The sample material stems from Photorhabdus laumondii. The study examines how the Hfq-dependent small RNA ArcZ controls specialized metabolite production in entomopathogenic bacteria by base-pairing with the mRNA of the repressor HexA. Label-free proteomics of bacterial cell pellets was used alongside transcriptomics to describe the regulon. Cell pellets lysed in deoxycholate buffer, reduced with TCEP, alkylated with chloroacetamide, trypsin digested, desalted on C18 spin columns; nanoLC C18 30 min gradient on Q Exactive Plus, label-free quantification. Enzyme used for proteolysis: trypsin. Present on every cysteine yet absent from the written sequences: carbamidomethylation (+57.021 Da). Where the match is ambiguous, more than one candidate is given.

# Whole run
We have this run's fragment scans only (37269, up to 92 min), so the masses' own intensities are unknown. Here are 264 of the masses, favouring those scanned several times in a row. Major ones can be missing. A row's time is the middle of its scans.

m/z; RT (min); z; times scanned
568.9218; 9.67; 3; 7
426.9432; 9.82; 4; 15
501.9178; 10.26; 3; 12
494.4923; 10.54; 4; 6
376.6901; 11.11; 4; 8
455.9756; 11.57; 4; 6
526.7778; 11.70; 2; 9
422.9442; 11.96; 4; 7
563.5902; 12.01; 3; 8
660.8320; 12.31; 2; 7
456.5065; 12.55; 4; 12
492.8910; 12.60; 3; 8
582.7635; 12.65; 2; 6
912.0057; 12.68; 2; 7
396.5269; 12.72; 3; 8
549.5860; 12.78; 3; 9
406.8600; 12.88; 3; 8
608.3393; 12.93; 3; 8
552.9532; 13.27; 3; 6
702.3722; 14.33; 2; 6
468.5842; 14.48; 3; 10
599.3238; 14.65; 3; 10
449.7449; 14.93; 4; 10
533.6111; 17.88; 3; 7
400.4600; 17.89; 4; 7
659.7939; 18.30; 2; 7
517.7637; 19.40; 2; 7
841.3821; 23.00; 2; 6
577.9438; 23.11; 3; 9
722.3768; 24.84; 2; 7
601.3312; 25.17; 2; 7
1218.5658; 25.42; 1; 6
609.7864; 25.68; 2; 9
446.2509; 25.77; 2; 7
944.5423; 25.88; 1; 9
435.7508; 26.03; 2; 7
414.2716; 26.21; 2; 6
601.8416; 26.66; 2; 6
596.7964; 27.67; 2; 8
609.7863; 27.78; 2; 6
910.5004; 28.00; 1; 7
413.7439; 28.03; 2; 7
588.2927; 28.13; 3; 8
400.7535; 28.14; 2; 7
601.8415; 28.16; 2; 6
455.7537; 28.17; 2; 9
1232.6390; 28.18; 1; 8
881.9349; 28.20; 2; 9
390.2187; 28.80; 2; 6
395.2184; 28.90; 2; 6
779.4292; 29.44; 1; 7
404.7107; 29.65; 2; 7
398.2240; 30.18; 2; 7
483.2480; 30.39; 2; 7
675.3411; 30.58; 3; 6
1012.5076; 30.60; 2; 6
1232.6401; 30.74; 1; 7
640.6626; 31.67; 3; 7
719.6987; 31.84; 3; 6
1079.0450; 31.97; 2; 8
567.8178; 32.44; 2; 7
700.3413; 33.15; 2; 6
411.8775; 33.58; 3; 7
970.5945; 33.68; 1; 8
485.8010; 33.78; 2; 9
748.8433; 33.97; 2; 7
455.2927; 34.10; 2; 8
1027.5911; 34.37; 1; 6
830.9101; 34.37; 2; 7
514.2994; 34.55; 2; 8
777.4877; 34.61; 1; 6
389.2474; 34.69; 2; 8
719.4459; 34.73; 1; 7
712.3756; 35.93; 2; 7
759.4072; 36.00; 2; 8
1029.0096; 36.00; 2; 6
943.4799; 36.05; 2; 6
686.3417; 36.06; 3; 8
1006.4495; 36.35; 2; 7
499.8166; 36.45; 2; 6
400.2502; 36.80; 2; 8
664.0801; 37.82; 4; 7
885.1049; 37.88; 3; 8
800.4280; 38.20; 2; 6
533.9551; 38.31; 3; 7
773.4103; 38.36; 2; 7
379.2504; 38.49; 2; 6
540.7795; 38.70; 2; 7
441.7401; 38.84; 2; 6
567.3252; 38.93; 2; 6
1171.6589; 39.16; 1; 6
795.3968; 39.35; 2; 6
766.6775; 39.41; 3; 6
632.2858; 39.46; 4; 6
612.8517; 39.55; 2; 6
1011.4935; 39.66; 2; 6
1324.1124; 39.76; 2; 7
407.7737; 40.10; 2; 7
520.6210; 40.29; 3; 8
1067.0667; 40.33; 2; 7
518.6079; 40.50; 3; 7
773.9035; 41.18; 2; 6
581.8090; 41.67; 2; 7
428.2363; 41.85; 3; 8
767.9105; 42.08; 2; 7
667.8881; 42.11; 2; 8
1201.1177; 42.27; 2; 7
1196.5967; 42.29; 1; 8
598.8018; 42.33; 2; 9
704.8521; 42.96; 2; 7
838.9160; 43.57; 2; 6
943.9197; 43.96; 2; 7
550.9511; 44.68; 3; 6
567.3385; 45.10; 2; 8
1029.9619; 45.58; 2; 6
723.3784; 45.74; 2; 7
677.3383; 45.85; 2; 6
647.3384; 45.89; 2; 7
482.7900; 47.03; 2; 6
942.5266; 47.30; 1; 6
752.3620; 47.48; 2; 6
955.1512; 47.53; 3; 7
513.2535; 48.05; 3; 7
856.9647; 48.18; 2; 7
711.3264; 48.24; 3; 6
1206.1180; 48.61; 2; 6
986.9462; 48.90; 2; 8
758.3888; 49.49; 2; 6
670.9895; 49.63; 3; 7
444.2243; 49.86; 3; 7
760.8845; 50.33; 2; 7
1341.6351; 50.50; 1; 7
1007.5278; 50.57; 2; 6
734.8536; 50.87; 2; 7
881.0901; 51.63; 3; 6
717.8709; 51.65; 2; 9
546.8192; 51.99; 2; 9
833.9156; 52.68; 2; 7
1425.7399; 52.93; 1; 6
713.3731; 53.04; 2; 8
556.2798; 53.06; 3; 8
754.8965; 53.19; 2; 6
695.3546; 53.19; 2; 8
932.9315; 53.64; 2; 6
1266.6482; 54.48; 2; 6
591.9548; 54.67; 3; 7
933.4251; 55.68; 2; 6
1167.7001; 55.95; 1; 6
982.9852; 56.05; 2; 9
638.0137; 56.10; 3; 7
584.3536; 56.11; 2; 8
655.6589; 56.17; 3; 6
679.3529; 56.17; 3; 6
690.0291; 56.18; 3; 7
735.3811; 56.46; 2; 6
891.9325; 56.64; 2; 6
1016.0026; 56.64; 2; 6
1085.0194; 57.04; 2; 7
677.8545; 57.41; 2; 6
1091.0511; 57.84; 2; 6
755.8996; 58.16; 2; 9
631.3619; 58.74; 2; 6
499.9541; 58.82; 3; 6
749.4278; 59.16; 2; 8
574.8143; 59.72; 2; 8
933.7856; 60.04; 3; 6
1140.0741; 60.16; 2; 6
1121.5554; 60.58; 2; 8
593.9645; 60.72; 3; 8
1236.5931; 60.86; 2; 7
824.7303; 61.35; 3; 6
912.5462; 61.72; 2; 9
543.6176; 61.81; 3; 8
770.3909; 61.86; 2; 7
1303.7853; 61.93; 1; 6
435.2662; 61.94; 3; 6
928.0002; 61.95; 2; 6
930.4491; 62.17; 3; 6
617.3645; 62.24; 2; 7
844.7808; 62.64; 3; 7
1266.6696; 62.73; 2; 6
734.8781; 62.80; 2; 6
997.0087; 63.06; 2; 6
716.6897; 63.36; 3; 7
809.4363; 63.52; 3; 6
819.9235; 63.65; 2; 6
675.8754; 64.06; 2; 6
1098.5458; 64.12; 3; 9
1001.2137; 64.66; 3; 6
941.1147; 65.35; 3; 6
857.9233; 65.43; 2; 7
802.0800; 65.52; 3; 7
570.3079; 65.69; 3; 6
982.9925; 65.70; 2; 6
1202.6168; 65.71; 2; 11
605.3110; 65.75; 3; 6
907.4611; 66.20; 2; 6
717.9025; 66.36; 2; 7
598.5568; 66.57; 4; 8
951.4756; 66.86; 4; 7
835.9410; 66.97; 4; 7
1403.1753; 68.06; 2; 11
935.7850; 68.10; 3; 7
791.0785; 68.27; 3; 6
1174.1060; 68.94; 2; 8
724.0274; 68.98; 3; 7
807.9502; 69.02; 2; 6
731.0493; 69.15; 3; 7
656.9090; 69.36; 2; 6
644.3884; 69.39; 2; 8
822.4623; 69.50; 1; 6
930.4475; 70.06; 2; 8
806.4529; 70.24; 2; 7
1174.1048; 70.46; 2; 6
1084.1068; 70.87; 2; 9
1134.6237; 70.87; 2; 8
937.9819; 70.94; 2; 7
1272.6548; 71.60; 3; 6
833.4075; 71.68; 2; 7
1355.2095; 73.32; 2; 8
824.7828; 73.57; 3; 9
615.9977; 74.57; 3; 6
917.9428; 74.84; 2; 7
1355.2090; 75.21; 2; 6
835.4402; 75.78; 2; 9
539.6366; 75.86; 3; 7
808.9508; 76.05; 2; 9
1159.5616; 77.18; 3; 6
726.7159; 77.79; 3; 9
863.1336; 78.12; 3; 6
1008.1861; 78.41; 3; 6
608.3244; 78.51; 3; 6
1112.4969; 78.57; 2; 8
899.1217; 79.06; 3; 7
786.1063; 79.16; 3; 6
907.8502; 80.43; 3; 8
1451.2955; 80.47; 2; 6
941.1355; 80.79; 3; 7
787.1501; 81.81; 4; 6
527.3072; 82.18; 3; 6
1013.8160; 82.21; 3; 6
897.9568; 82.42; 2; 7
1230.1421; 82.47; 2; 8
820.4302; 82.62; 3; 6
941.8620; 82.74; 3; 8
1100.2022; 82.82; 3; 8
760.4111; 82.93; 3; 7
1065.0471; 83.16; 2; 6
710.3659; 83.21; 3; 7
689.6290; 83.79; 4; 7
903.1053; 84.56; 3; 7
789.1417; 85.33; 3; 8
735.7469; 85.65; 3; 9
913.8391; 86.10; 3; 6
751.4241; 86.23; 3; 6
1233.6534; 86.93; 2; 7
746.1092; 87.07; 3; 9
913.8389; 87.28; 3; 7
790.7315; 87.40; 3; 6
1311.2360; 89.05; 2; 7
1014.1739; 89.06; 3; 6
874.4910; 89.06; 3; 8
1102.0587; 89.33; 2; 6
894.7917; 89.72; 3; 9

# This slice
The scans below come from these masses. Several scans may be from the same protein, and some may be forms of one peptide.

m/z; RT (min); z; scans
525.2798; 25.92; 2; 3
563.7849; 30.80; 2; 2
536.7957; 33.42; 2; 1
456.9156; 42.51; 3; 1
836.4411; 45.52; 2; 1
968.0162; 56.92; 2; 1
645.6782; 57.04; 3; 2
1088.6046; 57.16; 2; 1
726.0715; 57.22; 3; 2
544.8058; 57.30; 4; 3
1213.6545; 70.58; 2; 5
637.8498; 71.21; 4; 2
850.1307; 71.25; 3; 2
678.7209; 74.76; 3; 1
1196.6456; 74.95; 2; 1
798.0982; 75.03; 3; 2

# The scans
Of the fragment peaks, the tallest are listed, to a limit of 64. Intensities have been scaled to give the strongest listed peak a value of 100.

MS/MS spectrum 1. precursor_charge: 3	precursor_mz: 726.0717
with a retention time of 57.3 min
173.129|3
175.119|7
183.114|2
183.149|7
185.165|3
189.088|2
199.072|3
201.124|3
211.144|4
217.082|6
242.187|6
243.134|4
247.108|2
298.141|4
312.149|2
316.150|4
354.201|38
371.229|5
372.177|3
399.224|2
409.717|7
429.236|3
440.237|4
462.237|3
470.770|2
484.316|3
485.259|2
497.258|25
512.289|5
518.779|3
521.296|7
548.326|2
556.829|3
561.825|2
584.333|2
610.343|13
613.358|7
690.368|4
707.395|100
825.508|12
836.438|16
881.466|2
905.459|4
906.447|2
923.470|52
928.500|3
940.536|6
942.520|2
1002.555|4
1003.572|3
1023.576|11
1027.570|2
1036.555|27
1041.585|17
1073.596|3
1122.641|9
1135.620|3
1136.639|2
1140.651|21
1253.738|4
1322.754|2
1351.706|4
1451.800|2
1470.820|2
Candidates:
1. LKELELVDTVISEPLGGAHR - confident, 99%
Interpreted peaks:
173.129 → TV-CO internal
175.119 → y1
183.114 → TV-H2O internal
183.149 → PL-CO internal
189.088 → DT-CO internal
199.072 → DT-H2O internal
201.124 → TV internal
211.144 → PL internal
217.082 → DT internal
242.187 → b2
243.134 → EL internal
298.141 → VDT-H2O internal
316.150 → VDT internal
354.201 → y7++
371.229 → b3
372.177 → ELE internal
409.717 → y8-H2O++
429.236 → LVDT internal
440.237 → y4
462.237 → y9++
470.770 → b8++
484.316 → b4
485.259 → ELEL internal
497.258 → y5
512.289 → b9-H2O++
518.779 → y10++
521.296 → b9++
561.825 → b10-H2O++
610.343 → y6
613.358 → b5
690.368 → y7-NH3
707.395 → y7
825.508 → b7
836.438 → y8
905.459 → y9-H2O
906.447 → y9-NH3
923.470 → y9
940.536 → b8
1023.576 → b9-H2O
1036.555 → y10
1041.585 → b9
1122.641 → b10-H2O
1135.620 → y11
1136.639 → y11 isotope
1140.651 → b10
1253.738 → b11
1322.754 → b12-H2O
1351.706 → y13
1451.800 → b13-H2O

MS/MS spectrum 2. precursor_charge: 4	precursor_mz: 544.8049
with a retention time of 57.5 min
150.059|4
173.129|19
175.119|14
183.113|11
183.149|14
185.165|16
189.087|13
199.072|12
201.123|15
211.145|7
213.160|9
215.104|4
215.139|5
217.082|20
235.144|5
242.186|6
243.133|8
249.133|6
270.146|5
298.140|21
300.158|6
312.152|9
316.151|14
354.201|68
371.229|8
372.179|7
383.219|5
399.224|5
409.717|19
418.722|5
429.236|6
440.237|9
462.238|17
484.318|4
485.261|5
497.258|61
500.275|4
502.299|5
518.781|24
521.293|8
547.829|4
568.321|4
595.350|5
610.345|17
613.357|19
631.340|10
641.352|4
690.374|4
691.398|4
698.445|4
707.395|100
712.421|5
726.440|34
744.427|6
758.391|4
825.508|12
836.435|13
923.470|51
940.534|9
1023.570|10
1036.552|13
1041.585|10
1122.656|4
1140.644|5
The same neutral mass as scan 1, in a different charge state and at about the same time. The peaks in common include scan 1's y6, y7, y7++, y8, y9, y9++, y10 and y10++.
Candidates:
1. LKELELVDTVISEPLGGAHR - confident, 99%
Interpreted peaks:
173.129 → TV-CO internal
175.119 → y1
183.113 → TV-H2O internal
183.149 → PL-CO internal
185.165 → LV-CO internal
189.087 → DT-CO internal
199.072 → DT-H2O internal
201.123 → TV internal
211.145 → PL internal
213.160 → LV internal
215.104 → VD internal
215.139 → EL-CO internal
217.082 → DT internal
242.186 → b2
243.133 → EL internal
249.133 → y5++
298.140 → VDT-H2O internal
316.151 → VDT internal
354.201 → y7++
371.229 → b3
372.179 → ELE internal
383.219 → y3
409.717 → y8-H2O++
418.722 → y8++
429.236 → LVDT internal
440.237 → y4
462.238 → y9++
484.318 → b4
485.261 → ELEL internal
497.258 → y5
500.275 → KELE internal
518.781 → y10++
521.293 → b9++
568.321 → y11++
595.350 → b5-H2O
610.345 → y6
613.357 → b5
690.374 → y7-NH3
698.445 → a6
707.395 → y7
726.440 → b6
825.508 → b7
836.435 → y8
923.470 → y9
940.534 → b8
1023.570 → b9-H2O
1036.552 → y10
1041.585 → b9
1140.644 → b10

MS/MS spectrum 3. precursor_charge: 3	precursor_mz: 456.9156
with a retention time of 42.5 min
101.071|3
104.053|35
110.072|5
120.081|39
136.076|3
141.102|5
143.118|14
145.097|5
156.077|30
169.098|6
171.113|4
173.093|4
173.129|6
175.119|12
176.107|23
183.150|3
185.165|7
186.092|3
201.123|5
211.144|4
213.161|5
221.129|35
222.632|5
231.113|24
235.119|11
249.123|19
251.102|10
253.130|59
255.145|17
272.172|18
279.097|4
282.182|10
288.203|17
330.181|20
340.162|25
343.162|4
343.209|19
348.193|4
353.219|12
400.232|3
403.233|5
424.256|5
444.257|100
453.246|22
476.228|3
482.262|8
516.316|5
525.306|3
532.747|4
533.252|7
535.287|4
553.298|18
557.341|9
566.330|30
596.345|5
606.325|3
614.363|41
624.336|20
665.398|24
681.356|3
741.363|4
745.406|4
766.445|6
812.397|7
Candidates:
1. APLAAEAMGITAPR - confident, 99%
Interpreted peaks:
104.053 → imm. M
141.102 → a2
143.118 → GI-CO internal
145.097 → TA-CO internal
169.098 → b2
171.113 → GI internal
173.093 → TA internal
175.119 → y1
183.150 → PL-CO internal
211.144 → PL internal
222.632 → y4++
255.145 → y2-NH3
272.172 → y2
282.182 → b3
343.162 → AAEA internal
343.209 → y3
353.219 → b4
424.256 → b5
444.257 → y4
482.262 → PLAAE internal
525.306 → a6
535.287 → b6-H2O
553.298 → b6
557.341 → y5
596.345 → a7
606.325 → b7-H2O
614.363 → y6
624.336 → b7
745.406 → y7
812.397 → b9

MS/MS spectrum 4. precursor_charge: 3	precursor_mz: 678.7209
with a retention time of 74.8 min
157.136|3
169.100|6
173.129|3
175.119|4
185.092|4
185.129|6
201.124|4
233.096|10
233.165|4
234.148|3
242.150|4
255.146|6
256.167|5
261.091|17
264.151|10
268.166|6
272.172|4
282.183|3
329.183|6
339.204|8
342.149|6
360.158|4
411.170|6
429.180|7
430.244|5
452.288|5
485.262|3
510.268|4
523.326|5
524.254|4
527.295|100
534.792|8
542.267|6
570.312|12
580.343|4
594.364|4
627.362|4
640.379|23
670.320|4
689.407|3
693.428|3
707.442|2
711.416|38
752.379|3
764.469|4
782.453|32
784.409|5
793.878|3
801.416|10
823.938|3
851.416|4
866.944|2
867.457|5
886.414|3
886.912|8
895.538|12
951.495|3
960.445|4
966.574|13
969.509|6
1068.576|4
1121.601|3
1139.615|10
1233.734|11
Candidates:
1. EMVSIQLPAVALAALPSAPR - confident, 99%
Interpreted peaks:
157.136 → AL-CO internal
169.100 → PA internal
173.129 → SI-CO internal
175.119 → y1
185.092 → PS internal
185.129 → AL internal
201.124 → SI internal
233.096 → a2
242.150 → IQ internal
255.146 → y2-NH3
256.167 → ALA internal
261.091 → b2
264.151 → y5++
268.166 → PAV internal
272.172 → y2
282.183 → LPA internal
329.183 → SIQ internal
339.204 → QLP internal
342.149 → b3-H2O
360.158 → b3
429.180 → b4-H2O
430.244 → y4
452.288 → IQLP internal
510.268 → y5-NH3
523.326 → PAVALA internal
527.295 → y5
542.267 → b5-H2O
640.379 → y6
670.320 → b6-H2O
711.416 → y7
782.453 → y8
801.416 → b7
895.538 → y9
951.495 → b9-H2O
966.574 → y10
969.509 → b9
1068.576 → b10
1121.601 → b11-H2O
1139.615 → b11
1233.734 → y13

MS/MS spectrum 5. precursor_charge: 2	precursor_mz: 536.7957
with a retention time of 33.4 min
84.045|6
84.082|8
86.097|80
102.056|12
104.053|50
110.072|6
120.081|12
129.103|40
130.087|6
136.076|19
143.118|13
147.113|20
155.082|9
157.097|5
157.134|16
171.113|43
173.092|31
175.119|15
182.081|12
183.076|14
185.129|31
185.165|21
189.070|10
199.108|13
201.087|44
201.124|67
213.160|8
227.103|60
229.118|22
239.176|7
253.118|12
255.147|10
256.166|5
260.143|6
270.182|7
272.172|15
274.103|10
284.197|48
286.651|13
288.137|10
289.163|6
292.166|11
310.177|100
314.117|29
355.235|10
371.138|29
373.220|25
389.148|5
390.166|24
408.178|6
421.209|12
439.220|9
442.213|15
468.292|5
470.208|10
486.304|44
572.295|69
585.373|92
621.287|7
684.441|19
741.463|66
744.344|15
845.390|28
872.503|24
Candidates:
1. EAMGVVLTPR - confident, 99%
Interpreted peaks:
84.045 → imm. E-H2O
86.097 → imm. L/I
102.056 → a1
104.053 → imm. M
129.103 → GV-CO internal
157.097 → GV internal
171.113 → TP-CO internal
173.092 → a2
175.119 → y1
183.076 → b2-H2O
185.165 → VL-CO internal
189.070 → MG internal
199.108 → TP internal
201.087 → b2
213.160 → VL internal
255.147 → y2-NH3
256.166 → GVV internal
272.172 → y2
288.137 → MGV internal
314.117 → b3-H2O
371.138 → b4-H2O
373.220 → y3
389.148 → b4
468.292 → y4-H2O
470.208 → b5-H2O
486.304 → y4
585.373 → y5
684.441 → y6
741.463 → y7
872.503 → y8
Another precursor seems to contribute: DLTGDPWGGR (2+), giving b2 229.118, y3 289.163, y5 572.295, y7 744.344, y8 845.390

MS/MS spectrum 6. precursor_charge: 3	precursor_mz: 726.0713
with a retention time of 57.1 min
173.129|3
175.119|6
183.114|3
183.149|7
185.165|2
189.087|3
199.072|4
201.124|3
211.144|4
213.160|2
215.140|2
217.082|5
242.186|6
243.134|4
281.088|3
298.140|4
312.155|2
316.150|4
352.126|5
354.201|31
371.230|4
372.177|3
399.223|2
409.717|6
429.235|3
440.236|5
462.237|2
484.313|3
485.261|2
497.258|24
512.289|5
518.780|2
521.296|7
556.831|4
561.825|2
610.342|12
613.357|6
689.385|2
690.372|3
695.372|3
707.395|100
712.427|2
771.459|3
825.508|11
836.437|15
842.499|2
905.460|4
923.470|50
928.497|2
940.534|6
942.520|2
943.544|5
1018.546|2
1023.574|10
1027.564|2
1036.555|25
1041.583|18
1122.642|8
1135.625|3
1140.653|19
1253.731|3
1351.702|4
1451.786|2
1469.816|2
The same precursor as scan 1 and at about the same time. Shared peaks include that scan's y7++, y8, y9, y9++, y10, y10++, y11 and y13.
Candidates:
1. LKELELVDTVISEPLGGAHR - confident, 99%
Interpreted peaks:
173.129 → TV-CO internal
175.119 → y1
183.114 → TV-H2O internal
183.149 → PL-CO internal
185.165 → LV-CO internal
189.087 → DT-CO internal
199.072 → DT-H2O internal
201.124 → TV internal
211.144 → PL internal
213.160 → LV internal
215.140 → EL-CO internal
217.082 → DT internal
242.186 → b2
243.134 → EL internal
298.140 → VDT-H2O internal
316.150 → VDT internal
354.201 → y7++
371.230 → b3
372.177 → ELE internal
409.717 → y8-H2O++
429.235 → LVDT internal
440.236 → y4
462.237 → y9++
484.313 → b4
485.261 → ELEL internal
497.258 → y5
512.289 → b9-H2O++
518.780 → y10++
521.296 → b9++
561.825 → b10-H2O++
610.342 → y6
613.357 → b5
690.372 → y7-NH3
707.395 → y7
825.508 → b7
836.437 → y8
905.460 → y9-H2O
923.470 → y9
940.534 → b8
1018.546 → y10-H2O
1023.574 → b9-H2O
1036.555 → y10
1041.583 → b9
1122.642 → b10-H2O
1135.625 → y11
1140.653 → b10
1253.731 → b11
1351.702 → y13
1469.816 → b13

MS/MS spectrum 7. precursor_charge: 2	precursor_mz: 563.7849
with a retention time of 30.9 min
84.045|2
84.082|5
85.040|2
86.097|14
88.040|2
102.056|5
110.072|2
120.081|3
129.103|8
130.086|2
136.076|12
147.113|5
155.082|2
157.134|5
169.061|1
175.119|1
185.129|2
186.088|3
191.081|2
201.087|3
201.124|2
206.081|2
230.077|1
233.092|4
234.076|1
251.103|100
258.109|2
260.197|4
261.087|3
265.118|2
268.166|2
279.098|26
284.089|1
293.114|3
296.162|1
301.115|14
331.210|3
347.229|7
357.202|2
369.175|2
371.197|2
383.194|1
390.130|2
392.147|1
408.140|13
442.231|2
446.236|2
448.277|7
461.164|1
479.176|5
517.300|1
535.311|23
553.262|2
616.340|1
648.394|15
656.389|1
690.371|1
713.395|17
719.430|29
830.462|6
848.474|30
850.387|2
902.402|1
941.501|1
Candidates:
1. DYEAISTSLK - confident, 99%
Interpreted peaks:
84.045 → imm. E-H2O
84.082 → imm. K-NH3
86.097 → imm. L/I
88.040 → a1
102.056 → imm. E
129.103 → y1-H2O
130.086 → y1-NH3
136.076 → imm. Y
147.113 → y1
157.134 → AI-CO internal
185.129 → AI internal
201.087 → EA internal
201.124 → IS internal
251.103 → a2
260.197 → y2
261.087 → b2-H2O
265.118 → YE-CO internal
279.098 → b2
293.114 → YE internal
347.229 → y3
390.130 → b3-H2O
408.140 → b3
448.277 → y4
461.164 → b4-H2O
479.176 → b4
517.300 → y5-H2O
535.311 → y5
648.394 → y6
719.430 → y7
830.462 → y8-H2O
848.474 → y8

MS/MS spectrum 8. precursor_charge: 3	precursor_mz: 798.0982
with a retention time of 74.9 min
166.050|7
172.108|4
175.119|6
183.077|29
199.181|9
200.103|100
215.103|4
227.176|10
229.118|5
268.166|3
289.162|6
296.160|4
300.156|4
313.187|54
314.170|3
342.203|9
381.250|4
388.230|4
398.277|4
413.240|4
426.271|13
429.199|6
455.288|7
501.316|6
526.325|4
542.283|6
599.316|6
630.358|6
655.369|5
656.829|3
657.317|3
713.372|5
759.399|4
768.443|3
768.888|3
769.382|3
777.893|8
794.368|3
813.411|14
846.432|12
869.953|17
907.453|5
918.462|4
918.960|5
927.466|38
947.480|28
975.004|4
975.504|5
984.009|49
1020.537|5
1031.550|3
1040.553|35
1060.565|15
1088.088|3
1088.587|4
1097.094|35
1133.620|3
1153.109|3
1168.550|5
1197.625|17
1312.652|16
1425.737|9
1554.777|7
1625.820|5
Candidates:
1. AQLLIDLAELDHLTSEELVNR - confident, 99%
Interpreted peaks:
172.108 → a2
175.119 → y1
183.077 → b2-NH3
199.181 → LL-CO internal
200.103 → b2
227.176 → LL internal
229.118 → ID internal
289.162 → y2
296.160 → b3-NH3
300.156 → DLA internal
313.187 → b3
314.170 → LAE internal
342.203 → LID internal
388.230 → y3
398.277 → a4
413.240 → IDLA internal
426.271 → b4
429.199 → DLAE internal
455.288 → LLID internal
501.316 → y4
599.316 → y10++
630.358 → y5
656.829 → y11++
713.372 → y12++
759.399 → y6
768.888 → y13-H2O++
769.382 → y13-NH3++
777.893 → y13++
813.411 → y14++
846.432 → y7
869.953 → y15++
918.462 → y16-H2O++
918.960 → y16-NH3++
927.466 → y16++
947.480 → y8
975.004 → y17-H2O++
975.504 → y17-NH3++
984.009 → y17++
1031.550 → y18-H2O++
1040.553 → y18++
1060.565 → y9
1088.088 → y19-H2O++
1088.587 → y19-NH3++
1097.094 → y19++
1197.625 → y10
1312.652 → y11
1425.737 → y12
1554.777 → y13
1625.820 → y14

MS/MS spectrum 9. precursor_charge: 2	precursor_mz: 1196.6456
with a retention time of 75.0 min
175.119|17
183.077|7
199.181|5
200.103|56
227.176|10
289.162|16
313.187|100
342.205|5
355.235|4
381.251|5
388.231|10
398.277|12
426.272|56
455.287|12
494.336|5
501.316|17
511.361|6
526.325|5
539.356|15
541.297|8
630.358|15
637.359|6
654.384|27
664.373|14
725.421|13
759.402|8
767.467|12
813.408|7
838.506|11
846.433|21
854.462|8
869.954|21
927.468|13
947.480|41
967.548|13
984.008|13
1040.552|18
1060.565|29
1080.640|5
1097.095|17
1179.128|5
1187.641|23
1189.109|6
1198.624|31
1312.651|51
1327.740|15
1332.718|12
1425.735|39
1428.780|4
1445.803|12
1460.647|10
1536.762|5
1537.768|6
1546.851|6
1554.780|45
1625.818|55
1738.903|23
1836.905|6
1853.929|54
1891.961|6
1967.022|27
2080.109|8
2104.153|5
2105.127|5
Same neutral mass as scan 8, at another charge and at about the same time. The peaks in common include scan 8's y13, y14, y14++, y15++, y16++, y17++, y18++ and y19++.
Candidates:
1. AQLLIDLAELDHLTSEELVNR - confident, 99%
Interpreted peaks:
175.119 → y1
183.077 → b2-NH3
199.181 → LL-CO internal
200.103 → b2
227.176 → LL internal
289.162 → y2
313.187 → b3
342.205 → LID internal
355.235 → QLL internal
388.231 → y3
398.277 → a4
426.272 → b4
455.287 → LLID internal
501.316 → y4
511.361 → a5
539.356 → b5
630.358 → y5
637.359 → b6-NH3
654.384 → b6
759.402 → y6
767.467 → b7
813.408 → y14++
838.506 → b8
846.433 → y7
869.954 → y15++
927.468 → y16++
947.480 → y8
967.548 → b9
984.008 → y17++
1040.552 → y18++
1060.565 → y9
1080.640 → b10
1097.095 → y19++
1187.641 → p-H2O++
1312.651 → y11
1332.718 → b12
1425.735 → y12
1428.780 → b13-NH3
1445.803 → b13
1536.762 → y13-H2O
1537.768 → y13-H2O isotope
1546.851 → b14
1554.780 → y13
1625.818 → y14
1738.903 → y15
1836.905 → y16-NH3
1853.929 → y16
1891.961 → b17
1967.022 → y17
2080.109 → y18

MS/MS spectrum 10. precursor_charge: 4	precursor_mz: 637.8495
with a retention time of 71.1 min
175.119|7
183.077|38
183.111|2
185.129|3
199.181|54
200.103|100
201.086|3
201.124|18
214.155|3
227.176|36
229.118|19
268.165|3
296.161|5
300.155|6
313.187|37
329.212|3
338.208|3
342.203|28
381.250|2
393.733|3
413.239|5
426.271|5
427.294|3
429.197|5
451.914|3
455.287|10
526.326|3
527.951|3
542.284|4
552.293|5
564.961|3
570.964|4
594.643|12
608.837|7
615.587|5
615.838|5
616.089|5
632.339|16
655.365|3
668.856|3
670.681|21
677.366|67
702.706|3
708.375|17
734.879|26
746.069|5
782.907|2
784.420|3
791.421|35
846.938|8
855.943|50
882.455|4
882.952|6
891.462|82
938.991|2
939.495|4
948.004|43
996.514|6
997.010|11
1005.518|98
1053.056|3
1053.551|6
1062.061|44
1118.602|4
Compared with scan 9, this peptide measures about 156.09 Da heavier. The peaks in common include that scan's b2, b3, b4 and y1. Moved by the same mass, divided by the ion's charge: that scan's y14++ to 891.462 (y15++ here), y15++ to 948.004 (y16++ here), y16++ to 1005.518 (y17++ here), y17++ to 1062.061 (y18++ here), y18++ to 1118.602 (y19++ here).
Candidates:
1. AQLLIDLAELDHLTSEELVNRR - confident, 99%
Interpreted peaks:
175.119 → y1
183.077 → b2-NH3
185.129 → LA internal
199.181 → LL-CO internal
200.103 → b2
201.086 → AE internal
201.124 → ID-CO internal
227.176 → LL internal
229.118 → ID internal
296.161 → b3-NH3
300.155 → DLA internal
313.187 → b3
329.212 → y5++
342.203 → LID internal
393.733 → y6++
413.239 → IDLA internal
426.271 → b4
429.197 → DLAE internal
451.914 → y11+++
455.287 → LLID internal
526.326 → y4-H2O
527.951 → y13+++
552.293 → y9++
570.964 → y14+++
594.643 → y15+++
608.837 → y10++
632.339 → y16+++
668.856 → y11-NH3++
670.681 → y17+++
677.366 → y11++
708.375 → y18+++
734.879 → y12++
746.069 → y19+++
782.907 → y13-NH3++
791.421 → y13++
846.938 → y14-H2O++
855.943 → y14++
882.455 → y15-H2O++
882.952 → y15-NH3++
891.462 → y15++
938.991 → y16-H2O++
939.495 → y16-NH3++
948.004 → y16++
996.514 → y17-H2O++
997.010 → y17-NH3++
1005.518 → y17++
1053.056 → y18-H2O++
1053.551 → y18-NH3++
1062.061 → y18++
1118.602 → y19++

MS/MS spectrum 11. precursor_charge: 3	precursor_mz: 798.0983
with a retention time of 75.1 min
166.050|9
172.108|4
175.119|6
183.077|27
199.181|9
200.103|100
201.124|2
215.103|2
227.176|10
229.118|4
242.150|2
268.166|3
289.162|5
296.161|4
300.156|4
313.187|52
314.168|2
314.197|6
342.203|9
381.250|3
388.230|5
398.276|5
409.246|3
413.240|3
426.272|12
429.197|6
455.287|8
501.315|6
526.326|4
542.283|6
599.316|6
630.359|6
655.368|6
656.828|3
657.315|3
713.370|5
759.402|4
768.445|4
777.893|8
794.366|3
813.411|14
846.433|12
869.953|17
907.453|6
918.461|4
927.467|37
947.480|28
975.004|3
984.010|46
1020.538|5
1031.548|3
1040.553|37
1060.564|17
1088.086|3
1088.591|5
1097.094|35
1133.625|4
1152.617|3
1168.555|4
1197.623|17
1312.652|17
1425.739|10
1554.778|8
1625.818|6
Same precursor as scan 8 and at about the same time. The peaks in common include scan 8's y13++, y14, y14++, y15++, y16++, y17++, y18++ and y19++.
Candidates:
1. AQLLIDLAELDHLTSEELVNR - confident, 99%
Interpreted peaks:
172.108 → a2
175.119 → y1
183.077 → b2-NH3
199.181 → LL-CO internal
200.103 → b2
201.124 → ID-CO internal
227.176 → LL internal
229.118 → ID internal
242.150 → QL internal
289.162 → y2
296.161 → b3-NH3
300.156 → DLA internal
313.187 → b3
314.168 → LAE internal
342.203 → LID internal
388.230 → y3
398.276 → a4
409.246 → b4-NH3
413.240 → IDLA internal
426.272 → b4
429.197 → DLAE internal
455.287 → LLID internal
501.315 → y4
599.316 → y10++
630.359 → y5
656.828 → y11++
713.370 → y12++
759.402 → y6
777.893 → y13++
813.411 → y14++
846.433 → y7
869.953 → y15++
918.461 → y16-H2O++
927.467 → y16++
947.480 → y8
975.004 → y17-H2O++
984.010 → y17++
1031.548 → y18-H2O++
1040.553 → y18++
1060.564 → y9
1088.086 → y19-H2O++
1088.591 → y19-H2O++ isotope
1097.094 → y19++
1152.617 → y20-NH3++
1197.623 → y10
1312.652 → y11
1425.739 → y12
1554.778 → y13
1625.818 → y14

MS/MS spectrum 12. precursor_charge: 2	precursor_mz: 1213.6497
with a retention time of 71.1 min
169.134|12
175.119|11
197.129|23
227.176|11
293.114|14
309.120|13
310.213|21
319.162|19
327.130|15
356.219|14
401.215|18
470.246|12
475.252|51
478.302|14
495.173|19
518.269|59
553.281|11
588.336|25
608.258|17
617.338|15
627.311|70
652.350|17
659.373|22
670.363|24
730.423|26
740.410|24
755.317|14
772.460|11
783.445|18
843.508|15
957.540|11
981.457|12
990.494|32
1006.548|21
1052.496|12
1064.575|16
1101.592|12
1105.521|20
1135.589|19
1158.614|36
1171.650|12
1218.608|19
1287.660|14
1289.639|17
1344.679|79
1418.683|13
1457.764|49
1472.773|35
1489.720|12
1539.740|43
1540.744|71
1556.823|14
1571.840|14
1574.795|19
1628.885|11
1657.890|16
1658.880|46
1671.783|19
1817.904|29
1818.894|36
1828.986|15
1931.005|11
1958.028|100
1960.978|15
Candidates:
1. LSVPVICTVIGEGGSGGALAIGVGDK - confident, 99%
Interpreted peaks:
310.213 → PVI internal
319.162 → y3
470.246 → PVIC internal
475.252 → y5
478.302 → b5-H2O
588.336 → y6
659.373 → y7
670.363 → PVICTV internal
772.460 → y8
957.540 → y11
1101.592 → y13
1158.614 → y14
1287.660 → y15
1344.679 → y16
1457.764 → y17
1556.823 → y18
1657.890 → y19
1817.904 → y20
1818.894 → y20 isotope
1931.005 → y21
Another precursor seems to contribute: SDYELFMPYNLAGDTEMTLSK (2+), giving b4 495.173, b5 608.258, b6 755.317, y9 981.457, y10 1052.496, y14 1539.740

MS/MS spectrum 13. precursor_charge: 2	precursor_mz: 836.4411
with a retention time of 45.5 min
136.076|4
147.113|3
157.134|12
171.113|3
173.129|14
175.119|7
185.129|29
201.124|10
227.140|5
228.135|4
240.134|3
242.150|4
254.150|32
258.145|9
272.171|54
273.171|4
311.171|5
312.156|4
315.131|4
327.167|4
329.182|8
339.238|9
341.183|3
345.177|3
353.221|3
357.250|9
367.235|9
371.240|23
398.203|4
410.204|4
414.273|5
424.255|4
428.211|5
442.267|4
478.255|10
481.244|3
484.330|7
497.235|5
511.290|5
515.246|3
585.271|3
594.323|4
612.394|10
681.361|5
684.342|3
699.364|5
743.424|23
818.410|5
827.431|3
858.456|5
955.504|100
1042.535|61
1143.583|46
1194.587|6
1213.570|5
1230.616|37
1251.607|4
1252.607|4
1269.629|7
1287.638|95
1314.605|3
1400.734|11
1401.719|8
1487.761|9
Candidates:
1. LASLGSTSPDMQIVPR - confident, 98%
Interpreted peaks:
157.134 → a2
171.113 → LG internal
173.129 → SL-CO internal
175.119 → y1
185.129 → b2
201.124 → SL internal
240.134 → SLG-H2O internal
242.150 → QI internal
254.150 → b3-H2O
258.145 → SLG internal
329.182 → ASLG internal
345.177 → SLGS internal
367.235 → b4-H2O
371.240 → y3
414.273 → a5
424.255 → b5-H2O
442.267 → b5
478.255 → y8++
484.330 → y4
511.290 → b6-H2O
585.271 → PDMQI internal
684.342 → PDMQIV internal
699.364 → b8-H2O
743.424 → y6
827.431 → p-H2O++
858.456 → y7
955.504 → y8
1042.535 → y9
1143.583 → y10
1230.616 → y11
1269.629 → y12-H2O
1287.638 → y12
1487.761 → y14

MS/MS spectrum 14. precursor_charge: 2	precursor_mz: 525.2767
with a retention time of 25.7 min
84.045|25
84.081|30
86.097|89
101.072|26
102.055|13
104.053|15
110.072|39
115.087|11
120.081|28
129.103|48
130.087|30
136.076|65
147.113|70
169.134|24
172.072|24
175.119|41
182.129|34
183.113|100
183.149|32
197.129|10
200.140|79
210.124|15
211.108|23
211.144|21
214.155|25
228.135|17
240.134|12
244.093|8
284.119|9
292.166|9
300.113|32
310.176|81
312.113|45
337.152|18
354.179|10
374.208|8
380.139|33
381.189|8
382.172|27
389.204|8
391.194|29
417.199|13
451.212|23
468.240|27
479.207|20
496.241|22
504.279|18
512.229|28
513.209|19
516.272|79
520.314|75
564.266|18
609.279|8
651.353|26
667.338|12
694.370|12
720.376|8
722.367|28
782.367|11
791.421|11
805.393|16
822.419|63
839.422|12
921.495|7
Candidates:
1. QVGNMPIYK - confident, 99%
Interpreted peaks:
84.045 → imm. Q-NH3
84.081 → imm. K-NH3
86.097 → imm. L/I
101.072 → a1
104.053 → imm. M
129.103 → y1-H2O
130.087 → y1-NH3
136.076 → imm. Y
147.113 → y1
172.072 → GN internal
183.149 → PI-CO internal
200.140 → a2
210.124 → b2-H2O
211.108 → b2-NH3
211.144 → PI internal
228.135 → b2
292.166 → y2-H2O
310.176 → y2
374.208 → PIY internal
381.189 → b4-H2O
382.172 → b4-NH3
512.229 → b5-H2O
513.209 → b5-NH3
516.272 → p-H2O++
520.314 → y4
609.279 → b6-H2O
651.353 → y5
722.367 → b7-H2O
805.393 → y7-NH3
822.419 → y7
921.495 → y8

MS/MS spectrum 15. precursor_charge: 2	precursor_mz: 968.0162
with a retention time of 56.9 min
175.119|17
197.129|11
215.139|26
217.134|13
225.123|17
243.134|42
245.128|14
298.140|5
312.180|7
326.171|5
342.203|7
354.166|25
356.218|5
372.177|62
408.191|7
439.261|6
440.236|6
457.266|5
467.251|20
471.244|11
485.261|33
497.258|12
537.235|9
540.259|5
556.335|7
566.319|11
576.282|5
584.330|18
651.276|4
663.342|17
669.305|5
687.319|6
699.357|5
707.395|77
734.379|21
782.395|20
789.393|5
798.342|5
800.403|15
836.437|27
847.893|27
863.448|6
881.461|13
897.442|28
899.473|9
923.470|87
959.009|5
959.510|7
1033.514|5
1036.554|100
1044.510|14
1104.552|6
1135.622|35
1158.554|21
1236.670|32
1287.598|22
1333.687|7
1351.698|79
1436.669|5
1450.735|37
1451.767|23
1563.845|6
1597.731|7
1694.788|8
Relative to scan 2, the neutral mass is about 241.17 Da lighter. Recurring here: scan 2's y1, y4, y5, y7, y8, y9 and y10. Shifted by that mass: scan 2's b5 to 372.177 (b3 here), b6 to 485.261 (b4 here), b7 to 584.330 (b5 here), b8 to 699.357 (b6 here), b9 to 800.403 (b7 here).
Candidates:
1. ELELVDTVISEPLGGAHR - confident, 99%
Interpreted peaks:
175.119 → y1
215.139 → a2
225.123 → b2-H2O
243.134 → b2
312.180 → y2
342.203 → ELV internal
354.166 → b3-H2O
356.218 → LEL internal
372.177 → b3
440.236 → y4
457.266 → a4
467.251 → b4-H2O
485.261 → b4
497.258 → y5
556.335 → a5
566.319 → b5-H2O
584.330 → b5
699.357 → b6
707.395 → y7
782.395 → b7-H2O
800.403 → b7
836.437 → y8
881.461 → b8-H2O
899.473 → b8
923.470 → y9
959.009 → p-H2O++
959.510 → p-H2O++ isotope
1036.554 → y10
1135.622 → y11
1236.670 → y12
1333.687 → y13-H2O
1351.698 → y13
1563.845 → y15
Another precursor seems to contribute: ELPFYENFYAGGSSTVR (2+), giving y7 663.342, y8 734.379, y9 897.442, y10 1044.510, y11 1158.554, y12 1287.598, y14 1597.731, y15 1694.788

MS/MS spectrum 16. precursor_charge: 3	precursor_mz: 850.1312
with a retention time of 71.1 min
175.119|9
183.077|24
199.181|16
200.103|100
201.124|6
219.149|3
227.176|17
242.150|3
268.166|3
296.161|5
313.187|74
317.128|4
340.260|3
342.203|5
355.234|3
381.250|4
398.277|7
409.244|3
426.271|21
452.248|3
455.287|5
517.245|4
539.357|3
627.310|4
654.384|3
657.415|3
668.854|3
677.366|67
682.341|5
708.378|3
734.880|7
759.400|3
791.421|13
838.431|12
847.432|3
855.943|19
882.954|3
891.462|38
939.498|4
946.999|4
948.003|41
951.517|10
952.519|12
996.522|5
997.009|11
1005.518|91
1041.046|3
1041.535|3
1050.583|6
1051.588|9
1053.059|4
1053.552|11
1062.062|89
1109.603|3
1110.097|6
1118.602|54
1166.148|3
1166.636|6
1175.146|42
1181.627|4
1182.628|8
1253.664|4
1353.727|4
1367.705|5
The same neutral mass as scan 10, in a different charge state and at about the same time. Recurring here: that scan's y12++, y13++, y14++, y15++, y16++, y17++, y18++ and y19++.
Candidates:
1. AQLLIDLAELDHLTSEELVNRR - confident, 99%
Interpreted peaks:
175.119 → y1
183.077 → b2-NH3
199.181 → LL-CO internal
200.103 → b2
227.176 → LL internal
242.150 → QL internal
296.161 → b3-NH3
313.187 → b3
340.260 → LLI internal
342.203 → LID internal
355.234 → QLL internal
398.277 → a4
409.244 → b4-NH3
426.271 → b4
455.287 → LLID internal
539.357 → b5
654.384 → b6
657.415 → y5
668.854 → y11-NH3++
677.366 → y11++
734.880 → y12++
791.421 → y13++
847.432 → y14-NH3++
855.943 → y14++
882.954 → y15-NH3++
891.462 → y15++
939.498 → y16-NH3++
948.003 → y16++
997.009 → y17-NH3++
1005.518 → y17++
1053.059 → y18-H2O++
1053.552 → y18-NH3++
1062.062 → y18++
1110.097 → y19-NH3++
1118.602 → y19++
1166.148 → y20-H2O++
1166.636 → y20-NH3++
1175.146 → y20++
1353.727 → y11
Another precursor seems to contribute: SLMNAMVIGVTEGFTK (2+), giving b2 201.124, y4 452.248, b5 517.245, y6 682.341, y8 838.431, y9 951.517, y10 1050.583, y11 1181.627

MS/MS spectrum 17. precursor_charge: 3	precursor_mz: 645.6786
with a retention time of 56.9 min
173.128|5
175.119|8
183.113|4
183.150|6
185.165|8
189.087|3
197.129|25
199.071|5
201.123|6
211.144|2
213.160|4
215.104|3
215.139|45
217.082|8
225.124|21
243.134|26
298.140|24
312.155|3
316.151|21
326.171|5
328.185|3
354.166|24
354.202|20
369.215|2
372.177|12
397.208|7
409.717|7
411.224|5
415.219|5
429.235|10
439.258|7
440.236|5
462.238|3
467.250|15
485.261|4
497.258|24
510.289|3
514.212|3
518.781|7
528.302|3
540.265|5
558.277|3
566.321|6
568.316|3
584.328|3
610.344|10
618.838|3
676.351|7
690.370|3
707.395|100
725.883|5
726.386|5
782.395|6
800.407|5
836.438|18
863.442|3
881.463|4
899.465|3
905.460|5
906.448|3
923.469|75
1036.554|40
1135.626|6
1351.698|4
The same neutral mass as scan 15, in a different charge state and at about the same time. The peaks in common include that scan's y4, y5, y7, y8, y9, y10, y11 and y13.
Candidates:
1. ELELVDTVISEPLGGAHR - confident, 99%
Interpreted peaks:
173.128 → TV-CO internal
175.119 → y1
183.113 → TV-H2O internal
183.150 → PL-CO internal
185.165 → LV-CO internal
189.087 → DT-CO internal
199.071 → DT-H2O internal
201.123 → TV internal
211.144 → PL internal
213.160 → LV internal
215.104 → VD internal
215.139 → a2
217.082 → DT internal
225.124 → b2-H2O
243.134 → b2
298.140 → VDT-H2O internal
316.151 → VDT internal
328.185 → LVD internal
354.166 → b3-H2O
354.202 → y7++
372.177 → b3
397.208 → EPLG internal
409.717 → y8-H2O++
415.219 → VDTV internal
429.235 → LVDT internal
440.236 → y4
462.238 → y9++
467.250 → b4-H2O
485.261 → b4
497.258 → y5
518.781 → y10++
566.321 → b5-H2O
568.316 → y11++
584.328 → b5
610.344 → y6
618.838 → y12++
676.351 → y13++
690.370 → y7-NH3
707.395 → y7
725.883 → y14++
726.386 → y14++ isotope
782.395 → b7-H2O
800.407 → b7
836.438 → y8
881.463 → b8-H2O
899.465 → b8
905.460 → y9-H2O
906.448 → y9-NH3
923.469 → y9
1036.554 → y10
1135.626 → y11
1351.698 → y13

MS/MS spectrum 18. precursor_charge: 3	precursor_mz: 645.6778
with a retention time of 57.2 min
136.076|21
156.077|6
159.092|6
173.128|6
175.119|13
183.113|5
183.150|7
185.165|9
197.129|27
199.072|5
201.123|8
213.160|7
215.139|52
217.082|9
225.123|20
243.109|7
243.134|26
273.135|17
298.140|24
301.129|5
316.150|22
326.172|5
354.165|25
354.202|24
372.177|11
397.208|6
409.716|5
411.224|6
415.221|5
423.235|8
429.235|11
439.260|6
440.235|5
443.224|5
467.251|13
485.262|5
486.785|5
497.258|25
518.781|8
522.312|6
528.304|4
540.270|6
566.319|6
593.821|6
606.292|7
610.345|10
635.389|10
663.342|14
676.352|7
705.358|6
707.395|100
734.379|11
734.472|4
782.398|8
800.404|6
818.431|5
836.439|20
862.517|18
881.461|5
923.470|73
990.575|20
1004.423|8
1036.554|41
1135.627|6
Same precursor as scan 17 and at about the same time. Shared peaks include scan 17's y7, y7++, y8, y9, y10, y10++, y11 and y13++.
Candidates:
1. ELELVDTVISEPLGGAHR - confident, 99%
Interpreted peaks:
173.128 → TV-CO internal
175.119 → y1
183.113 → TV-H2O internal
185.165 → LV-CO internal
199.072 → DT-H2O internal
201.123 → TV internal
213.160 → LV internal
215.139 → a2
217.082 → DT internal
225.123 → b2-H2O
243.134 → b2
298.140 → VDT-H2O internal
316.150 → VDT internal
354.165 → b3-H2O
354.202 → y7++
372.177 → b3
397.208 → EPLG internal
409.716 → y8-H2O++
415.221 → VDTV internal
429.235 → LVDT internal
440.235 → y4
467.251 → b4-H2O
485.262 → b4
497.258 → y5
518.781 → y10++
566.319 → b5-H2O
610.345 → y6
676.352 → y13++
707.395 → y7
800.404 → b7
818.431 → y8-H2O
836.439 → y8
881.461 → b8-H2O
923.470 → y9
1036.554 → y10
1135.627 → y11

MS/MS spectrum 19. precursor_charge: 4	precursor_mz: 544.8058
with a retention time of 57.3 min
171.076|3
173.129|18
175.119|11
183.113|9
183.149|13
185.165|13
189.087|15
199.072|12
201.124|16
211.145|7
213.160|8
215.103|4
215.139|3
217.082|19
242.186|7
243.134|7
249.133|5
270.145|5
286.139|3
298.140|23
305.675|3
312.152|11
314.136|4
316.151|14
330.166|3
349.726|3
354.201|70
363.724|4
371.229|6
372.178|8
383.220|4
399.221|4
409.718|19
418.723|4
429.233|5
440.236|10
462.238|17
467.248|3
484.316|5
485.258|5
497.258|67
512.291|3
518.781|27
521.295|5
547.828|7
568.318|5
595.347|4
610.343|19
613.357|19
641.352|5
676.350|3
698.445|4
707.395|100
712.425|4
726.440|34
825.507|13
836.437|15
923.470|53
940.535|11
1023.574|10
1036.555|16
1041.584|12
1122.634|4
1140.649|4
The same neutral mass as scan 1, in a different charge state and at about the same time. Shared peaks include scan 1's y6, y7, y7++, y8, y9, y9++, y10 and y10++.
Candidates:
1. LKELELVDTVISEPLGGAHR - confident, 99%
Interpreted peaks:
173.129 → TV-CO internal
175.119 → y1
183.113 → TV-H2O internal
183.149 → PL-CO internal
185.165 → LV-CO internal
189.087 → DT-CO internal
199.072 → DT-H2O internal
201.124 → TV internal
211.145 → PL internal
213.160 → LV internal
215.103 → VD internal
215.139 → EL-CO internal
217.082 → DT internal
242.186 → b2
243.134 → EL internal
249.133 → y5++
298.140 → VDT-H2O internal
305.675 → y6++
312.152 → ISE-H2O internal
314.136 → SEP internal
316.151 → VDT internal
330.166 → ISE internal
354.201 → y7++
363.724 → b6++
371.229 → b3
372.178 → ELE internal
409.718 → y8-H2O++
418.723 → y8++
429.233 → LVDT internal
440.236 → y4
462.238 → y9++
484.316 → b4
485.258 → ELEL internal
497.258 → y5
512.291 → b9-H2O++
518.781 → y10++
521.295 → b9++
568.318 → y11++
595.347 → b5-H2O
610.343 → y6
613.357 → b5
676.350 → y13++
698.445 → a6
707.395 → y7
726.440 → b6
825.507 → b7
836.437 → y8
923.470 → y9
940.535 → b8
1023.574 → b9-H2O
1036.555 → y10
1041.584 → b9
1122.634 → b10-H2O
1140.649 → b10

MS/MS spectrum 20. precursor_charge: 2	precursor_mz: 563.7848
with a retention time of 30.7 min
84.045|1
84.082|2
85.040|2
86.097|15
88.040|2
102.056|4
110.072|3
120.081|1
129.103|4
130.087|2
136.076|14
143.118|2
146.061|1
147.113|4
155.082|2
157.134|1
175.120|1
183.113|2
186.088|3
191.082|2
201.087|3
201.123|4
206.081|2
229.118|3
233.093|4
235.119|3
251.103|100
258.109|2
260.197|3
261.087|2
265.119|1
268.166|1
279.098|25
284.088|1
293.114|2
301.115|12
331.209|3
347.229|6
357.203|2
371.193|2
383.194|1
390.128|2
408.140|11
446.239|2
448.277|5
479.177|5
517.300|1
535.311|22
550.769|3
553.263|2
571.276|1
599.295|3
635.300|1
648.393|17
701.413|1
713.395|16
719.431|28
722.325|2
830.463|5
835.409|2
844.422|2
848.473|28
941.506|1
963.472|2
Same precursor as scan 7 and at about the same time. Shared peaks include scan 7's y1, y2, y3, y4, y5, y6, y7 and y8.
Candidates:
1. DYEAISTSLK - confident, 99%
Interpreted peaks:
84.045 → imm. E-H2O
84.082 → imm. K-NH3
86.097 → imm. L/I
88.040 → a1
102.056 → imm. E
129.103 → y1-H2O
130.087 → y1-NH3
136.076 → imm. Y
147.113 → y1
183.113 → IS-H2O internal
201.087 → EA internal
201.123 → IS internal
251.103 → a2
260.197 → y2
261.087 → b2-H2O
265.119 → YE-CO internal
279.098 → b2
293.114 → YE internal
347.229 → y3
390.128 → b3-H2O
408.140 → b3
448.277 → y4
479.177 → b4
517.300 → y5-H2O
535.311 → y5
648.393 → y6
719.431 → y7
830.463 → y8-H2O
848.473 → y8

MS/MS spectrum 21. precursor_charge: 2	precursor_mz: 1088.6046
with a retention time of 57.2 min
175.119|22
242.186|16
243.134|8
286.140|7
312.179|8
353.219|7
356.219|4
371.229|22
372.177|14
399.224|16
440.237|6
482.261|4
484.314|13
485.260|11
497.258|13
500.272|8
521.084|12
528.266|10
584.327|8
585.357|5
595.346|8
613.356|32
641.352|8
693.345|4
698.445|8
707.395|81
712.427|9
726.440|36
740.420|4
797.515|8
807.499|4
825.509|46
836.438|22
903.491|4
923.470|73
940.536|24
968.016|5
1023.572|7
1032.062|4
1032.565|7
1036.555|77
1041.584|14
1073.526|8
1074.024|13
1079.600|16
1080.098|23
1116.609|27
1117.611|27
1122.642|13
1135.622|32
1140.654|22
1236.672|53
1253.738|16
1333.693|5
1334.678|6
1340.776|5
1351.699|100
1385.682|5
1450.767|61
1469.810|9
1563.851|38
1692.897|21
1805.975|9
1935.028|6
The same neutral mass as scan 19, at another charge and at about the same time. The peaks in common include that scan's b10, y1, y4, y5, y7, y8, y9 and y10.
Candidates:
1. LKELELVDTVISEPLGGAHR - confident, 99%
Interpreted peaks:
175.119 → y1
242.186 → b2
243.134 → EL internal
312.179 → y2
353.219 → b3-H2O
356.219 → LEL internal
371.229 → b3
372.177 → ELE internal
440.237 → y4
484.314 → b4
485.260 → ELEL internal
497.258 → y5
500.272 → KELE internal
585.357 → a5
595.346 → b5-H2O
613.356 → b5
698.445 → a6
707.395 → y7
726.440 → b6
797.515 → a7
807.499 → b7-H2O
825.509 → b7
836.438 → y8
903.491 → y17++
923.470 → y9
940.536 → b8
968.016 → y18++
1023.572 → b9-H2O
1032.062 → y19++
1032.565 → y19++ isotope
1036.555 → y10
1041.584 → b9
1079.600 → p-H2O++
1080.098 → p-NH3++
1117.611 → y11-H2O
1122.642 → b10-H2O
1135.622 → y11
1140.654 → b10
1236.672 → y12
1253.738 → b11
1333.693 → y13-H2O
1334.678 → y13-NH3
1340.776 → b12
1351.699 → y13
1450.767 → y14
1469.810 → b13
1563.851 → y15
1692.897 → y16
1805.975 → y17
1935.028 → y18

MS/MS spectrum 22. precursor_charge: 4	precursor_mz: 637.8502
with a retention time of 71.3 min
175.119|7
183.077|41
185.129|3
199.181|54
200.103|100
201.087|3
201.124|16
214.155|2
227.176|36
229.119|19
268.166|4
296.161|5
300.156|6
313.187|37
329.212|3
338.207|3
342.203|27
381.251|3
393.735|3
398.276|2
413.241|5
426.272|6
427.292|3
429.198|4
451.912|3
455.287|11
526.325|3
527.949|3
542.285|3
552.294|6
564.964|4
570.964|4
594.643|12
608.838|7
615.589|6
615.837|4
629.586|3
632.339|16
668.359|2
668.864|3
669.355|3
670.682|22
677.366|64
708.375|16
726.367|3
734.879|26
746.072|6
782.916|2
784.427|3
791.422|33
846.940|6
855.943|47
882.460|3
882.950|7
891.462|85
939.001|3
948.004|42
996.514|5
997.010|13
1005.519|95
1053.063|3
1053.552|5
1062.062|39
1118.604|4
The same neutral mass as scan 16, in a different charge state and at about the same time. Recurring here: scan 16's y12++, y13++, y14++, y15++, y16++, y17++, y18++ and y19++.
Candidates:
1. AQLLIDLAELDHLTSEELVNRR - confident, 99%
Interpreted peaks:
175.119 → y1
183.077 → b2-NH3
185.129 → LA internal
199.181 → LL-CO internal
200.103 → b2
201.087 → AE internal
201.124 → ID-CO internal
227.176 → LL internal
229.119 → ID internal
296.161 → b3-NH3
300.156 → DLA internal
313.187 → b3
329.212 → y5++
342.203 → LID internal
393.735 → y6++
398.276 → a4
413.241 → IDLA internal
426.272 → b4
429.198 → DLAE internal
451.912 → y11+++
455.287 → LLID internal
526.325 → y4-H2O
527.949 → y13+++
552.294 → y9++
570.964 → y14+++
594.643 → y15+++
608.838 → y10++
632.339 → y16+++
668.359 → y11-H2O++
668.864 → y11-H2O++ isotope
669.355 → y11-H2O++ 2nd isotope
670.682 → y17+++
677.366 → y11++
708.375 → y18+++
726.367 → y12-NH3++
734.879 → y12++
746.072 → y19+++
782.916 → y13-NH3++
791.422 → y13++
846.940 → y14-H2O++
855.943 → y14++
882.460 → y15-H2O++
882.950 → y15-NH3++
891.462 → y15++
939.001 → y16-H2O++
948.004 → y16++
996.514 → y17-H2O++
997.010 → y17-NH3++
1005.519 → y17++
1053.063 → y18-H2O++
1053.552 → y18-NH3++
1062.062 → y18++
1118.604 → y19++

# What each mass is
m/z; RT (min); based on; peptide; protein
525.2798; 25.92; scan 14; QVGNMPIYK; Photorhabdus luminescens subsp. laumondii TTO1 complete genome segment 2/17 (Q7N9H1)
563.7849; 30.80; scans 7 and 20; DYEAISTSLK; accA
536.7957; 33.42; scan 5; EAMGVVLTPR; Photorhabdus luminescens subsp. laumondii TTO1 complete genome segment 2/17 (Q7N9H1)
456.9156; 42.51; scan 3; APLAAEAMGITAPR; accA
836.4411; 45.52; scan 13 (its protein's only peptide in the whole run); LASLGSTSPDMQIVPR; DUF2191 domain-containing protein (A0A6L9JFL4) (rests on one peptide)
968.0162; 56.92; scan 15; ELELVDTVISEPLGGAHR; accA
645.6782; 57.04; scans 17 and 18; ELELVDTVISEPLGGAHR; accA
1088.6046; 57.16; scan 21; LKELELVDTVISEPLGGAHR; accA
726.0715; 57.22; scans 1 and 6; LKELELVDTVISEPLGGAHR; accA
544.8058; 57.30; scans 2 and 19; LKELELVDTVISEPLGGAHR; accA
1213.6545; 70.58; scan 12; LSVPVICTVIGEGGSGGALAIGVGDK; accA
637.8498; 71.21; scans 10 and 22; AQLLIDLAELDHLTSEELVNRR; accA
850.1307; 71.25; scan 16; AQLLIDLAELDHLTSEELVNRR; accA
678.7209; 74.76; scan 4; EMVSIQLPAVALAALPSAPR; Photorhabdus luminescens subsp. laumondii TTO1 complete genome segment 2/17 (Q7N9H1)
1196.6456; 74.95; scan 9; AQLLIDLAELDHLTSEELVNR; accA
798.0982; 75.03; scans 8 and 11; AQLLIDLAELDHLTSEELVNR; accA

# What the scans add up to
- Scans 1, 2, 3, 6, 7, 8, 9, 10, 11, 12, 15, 16, 17, 18, 19, 20, 21 and 22: 7 peptides of Acetyl-coenzyme A carboxylase carboxyl transferase subunit alpha (accA, Q7N8N1). These scans cover residues 191-216 and 244-309 of its 319 residues.
- Scans 4, 5 and 14: 3 peptides of Photorhabdus luminescens subsp. laumondii TTO1 complete genome segment 2/17 (plu0365, Q7N9H1). These scans cover residues 285-293, 310-319 and 379-398 of its 450 residues.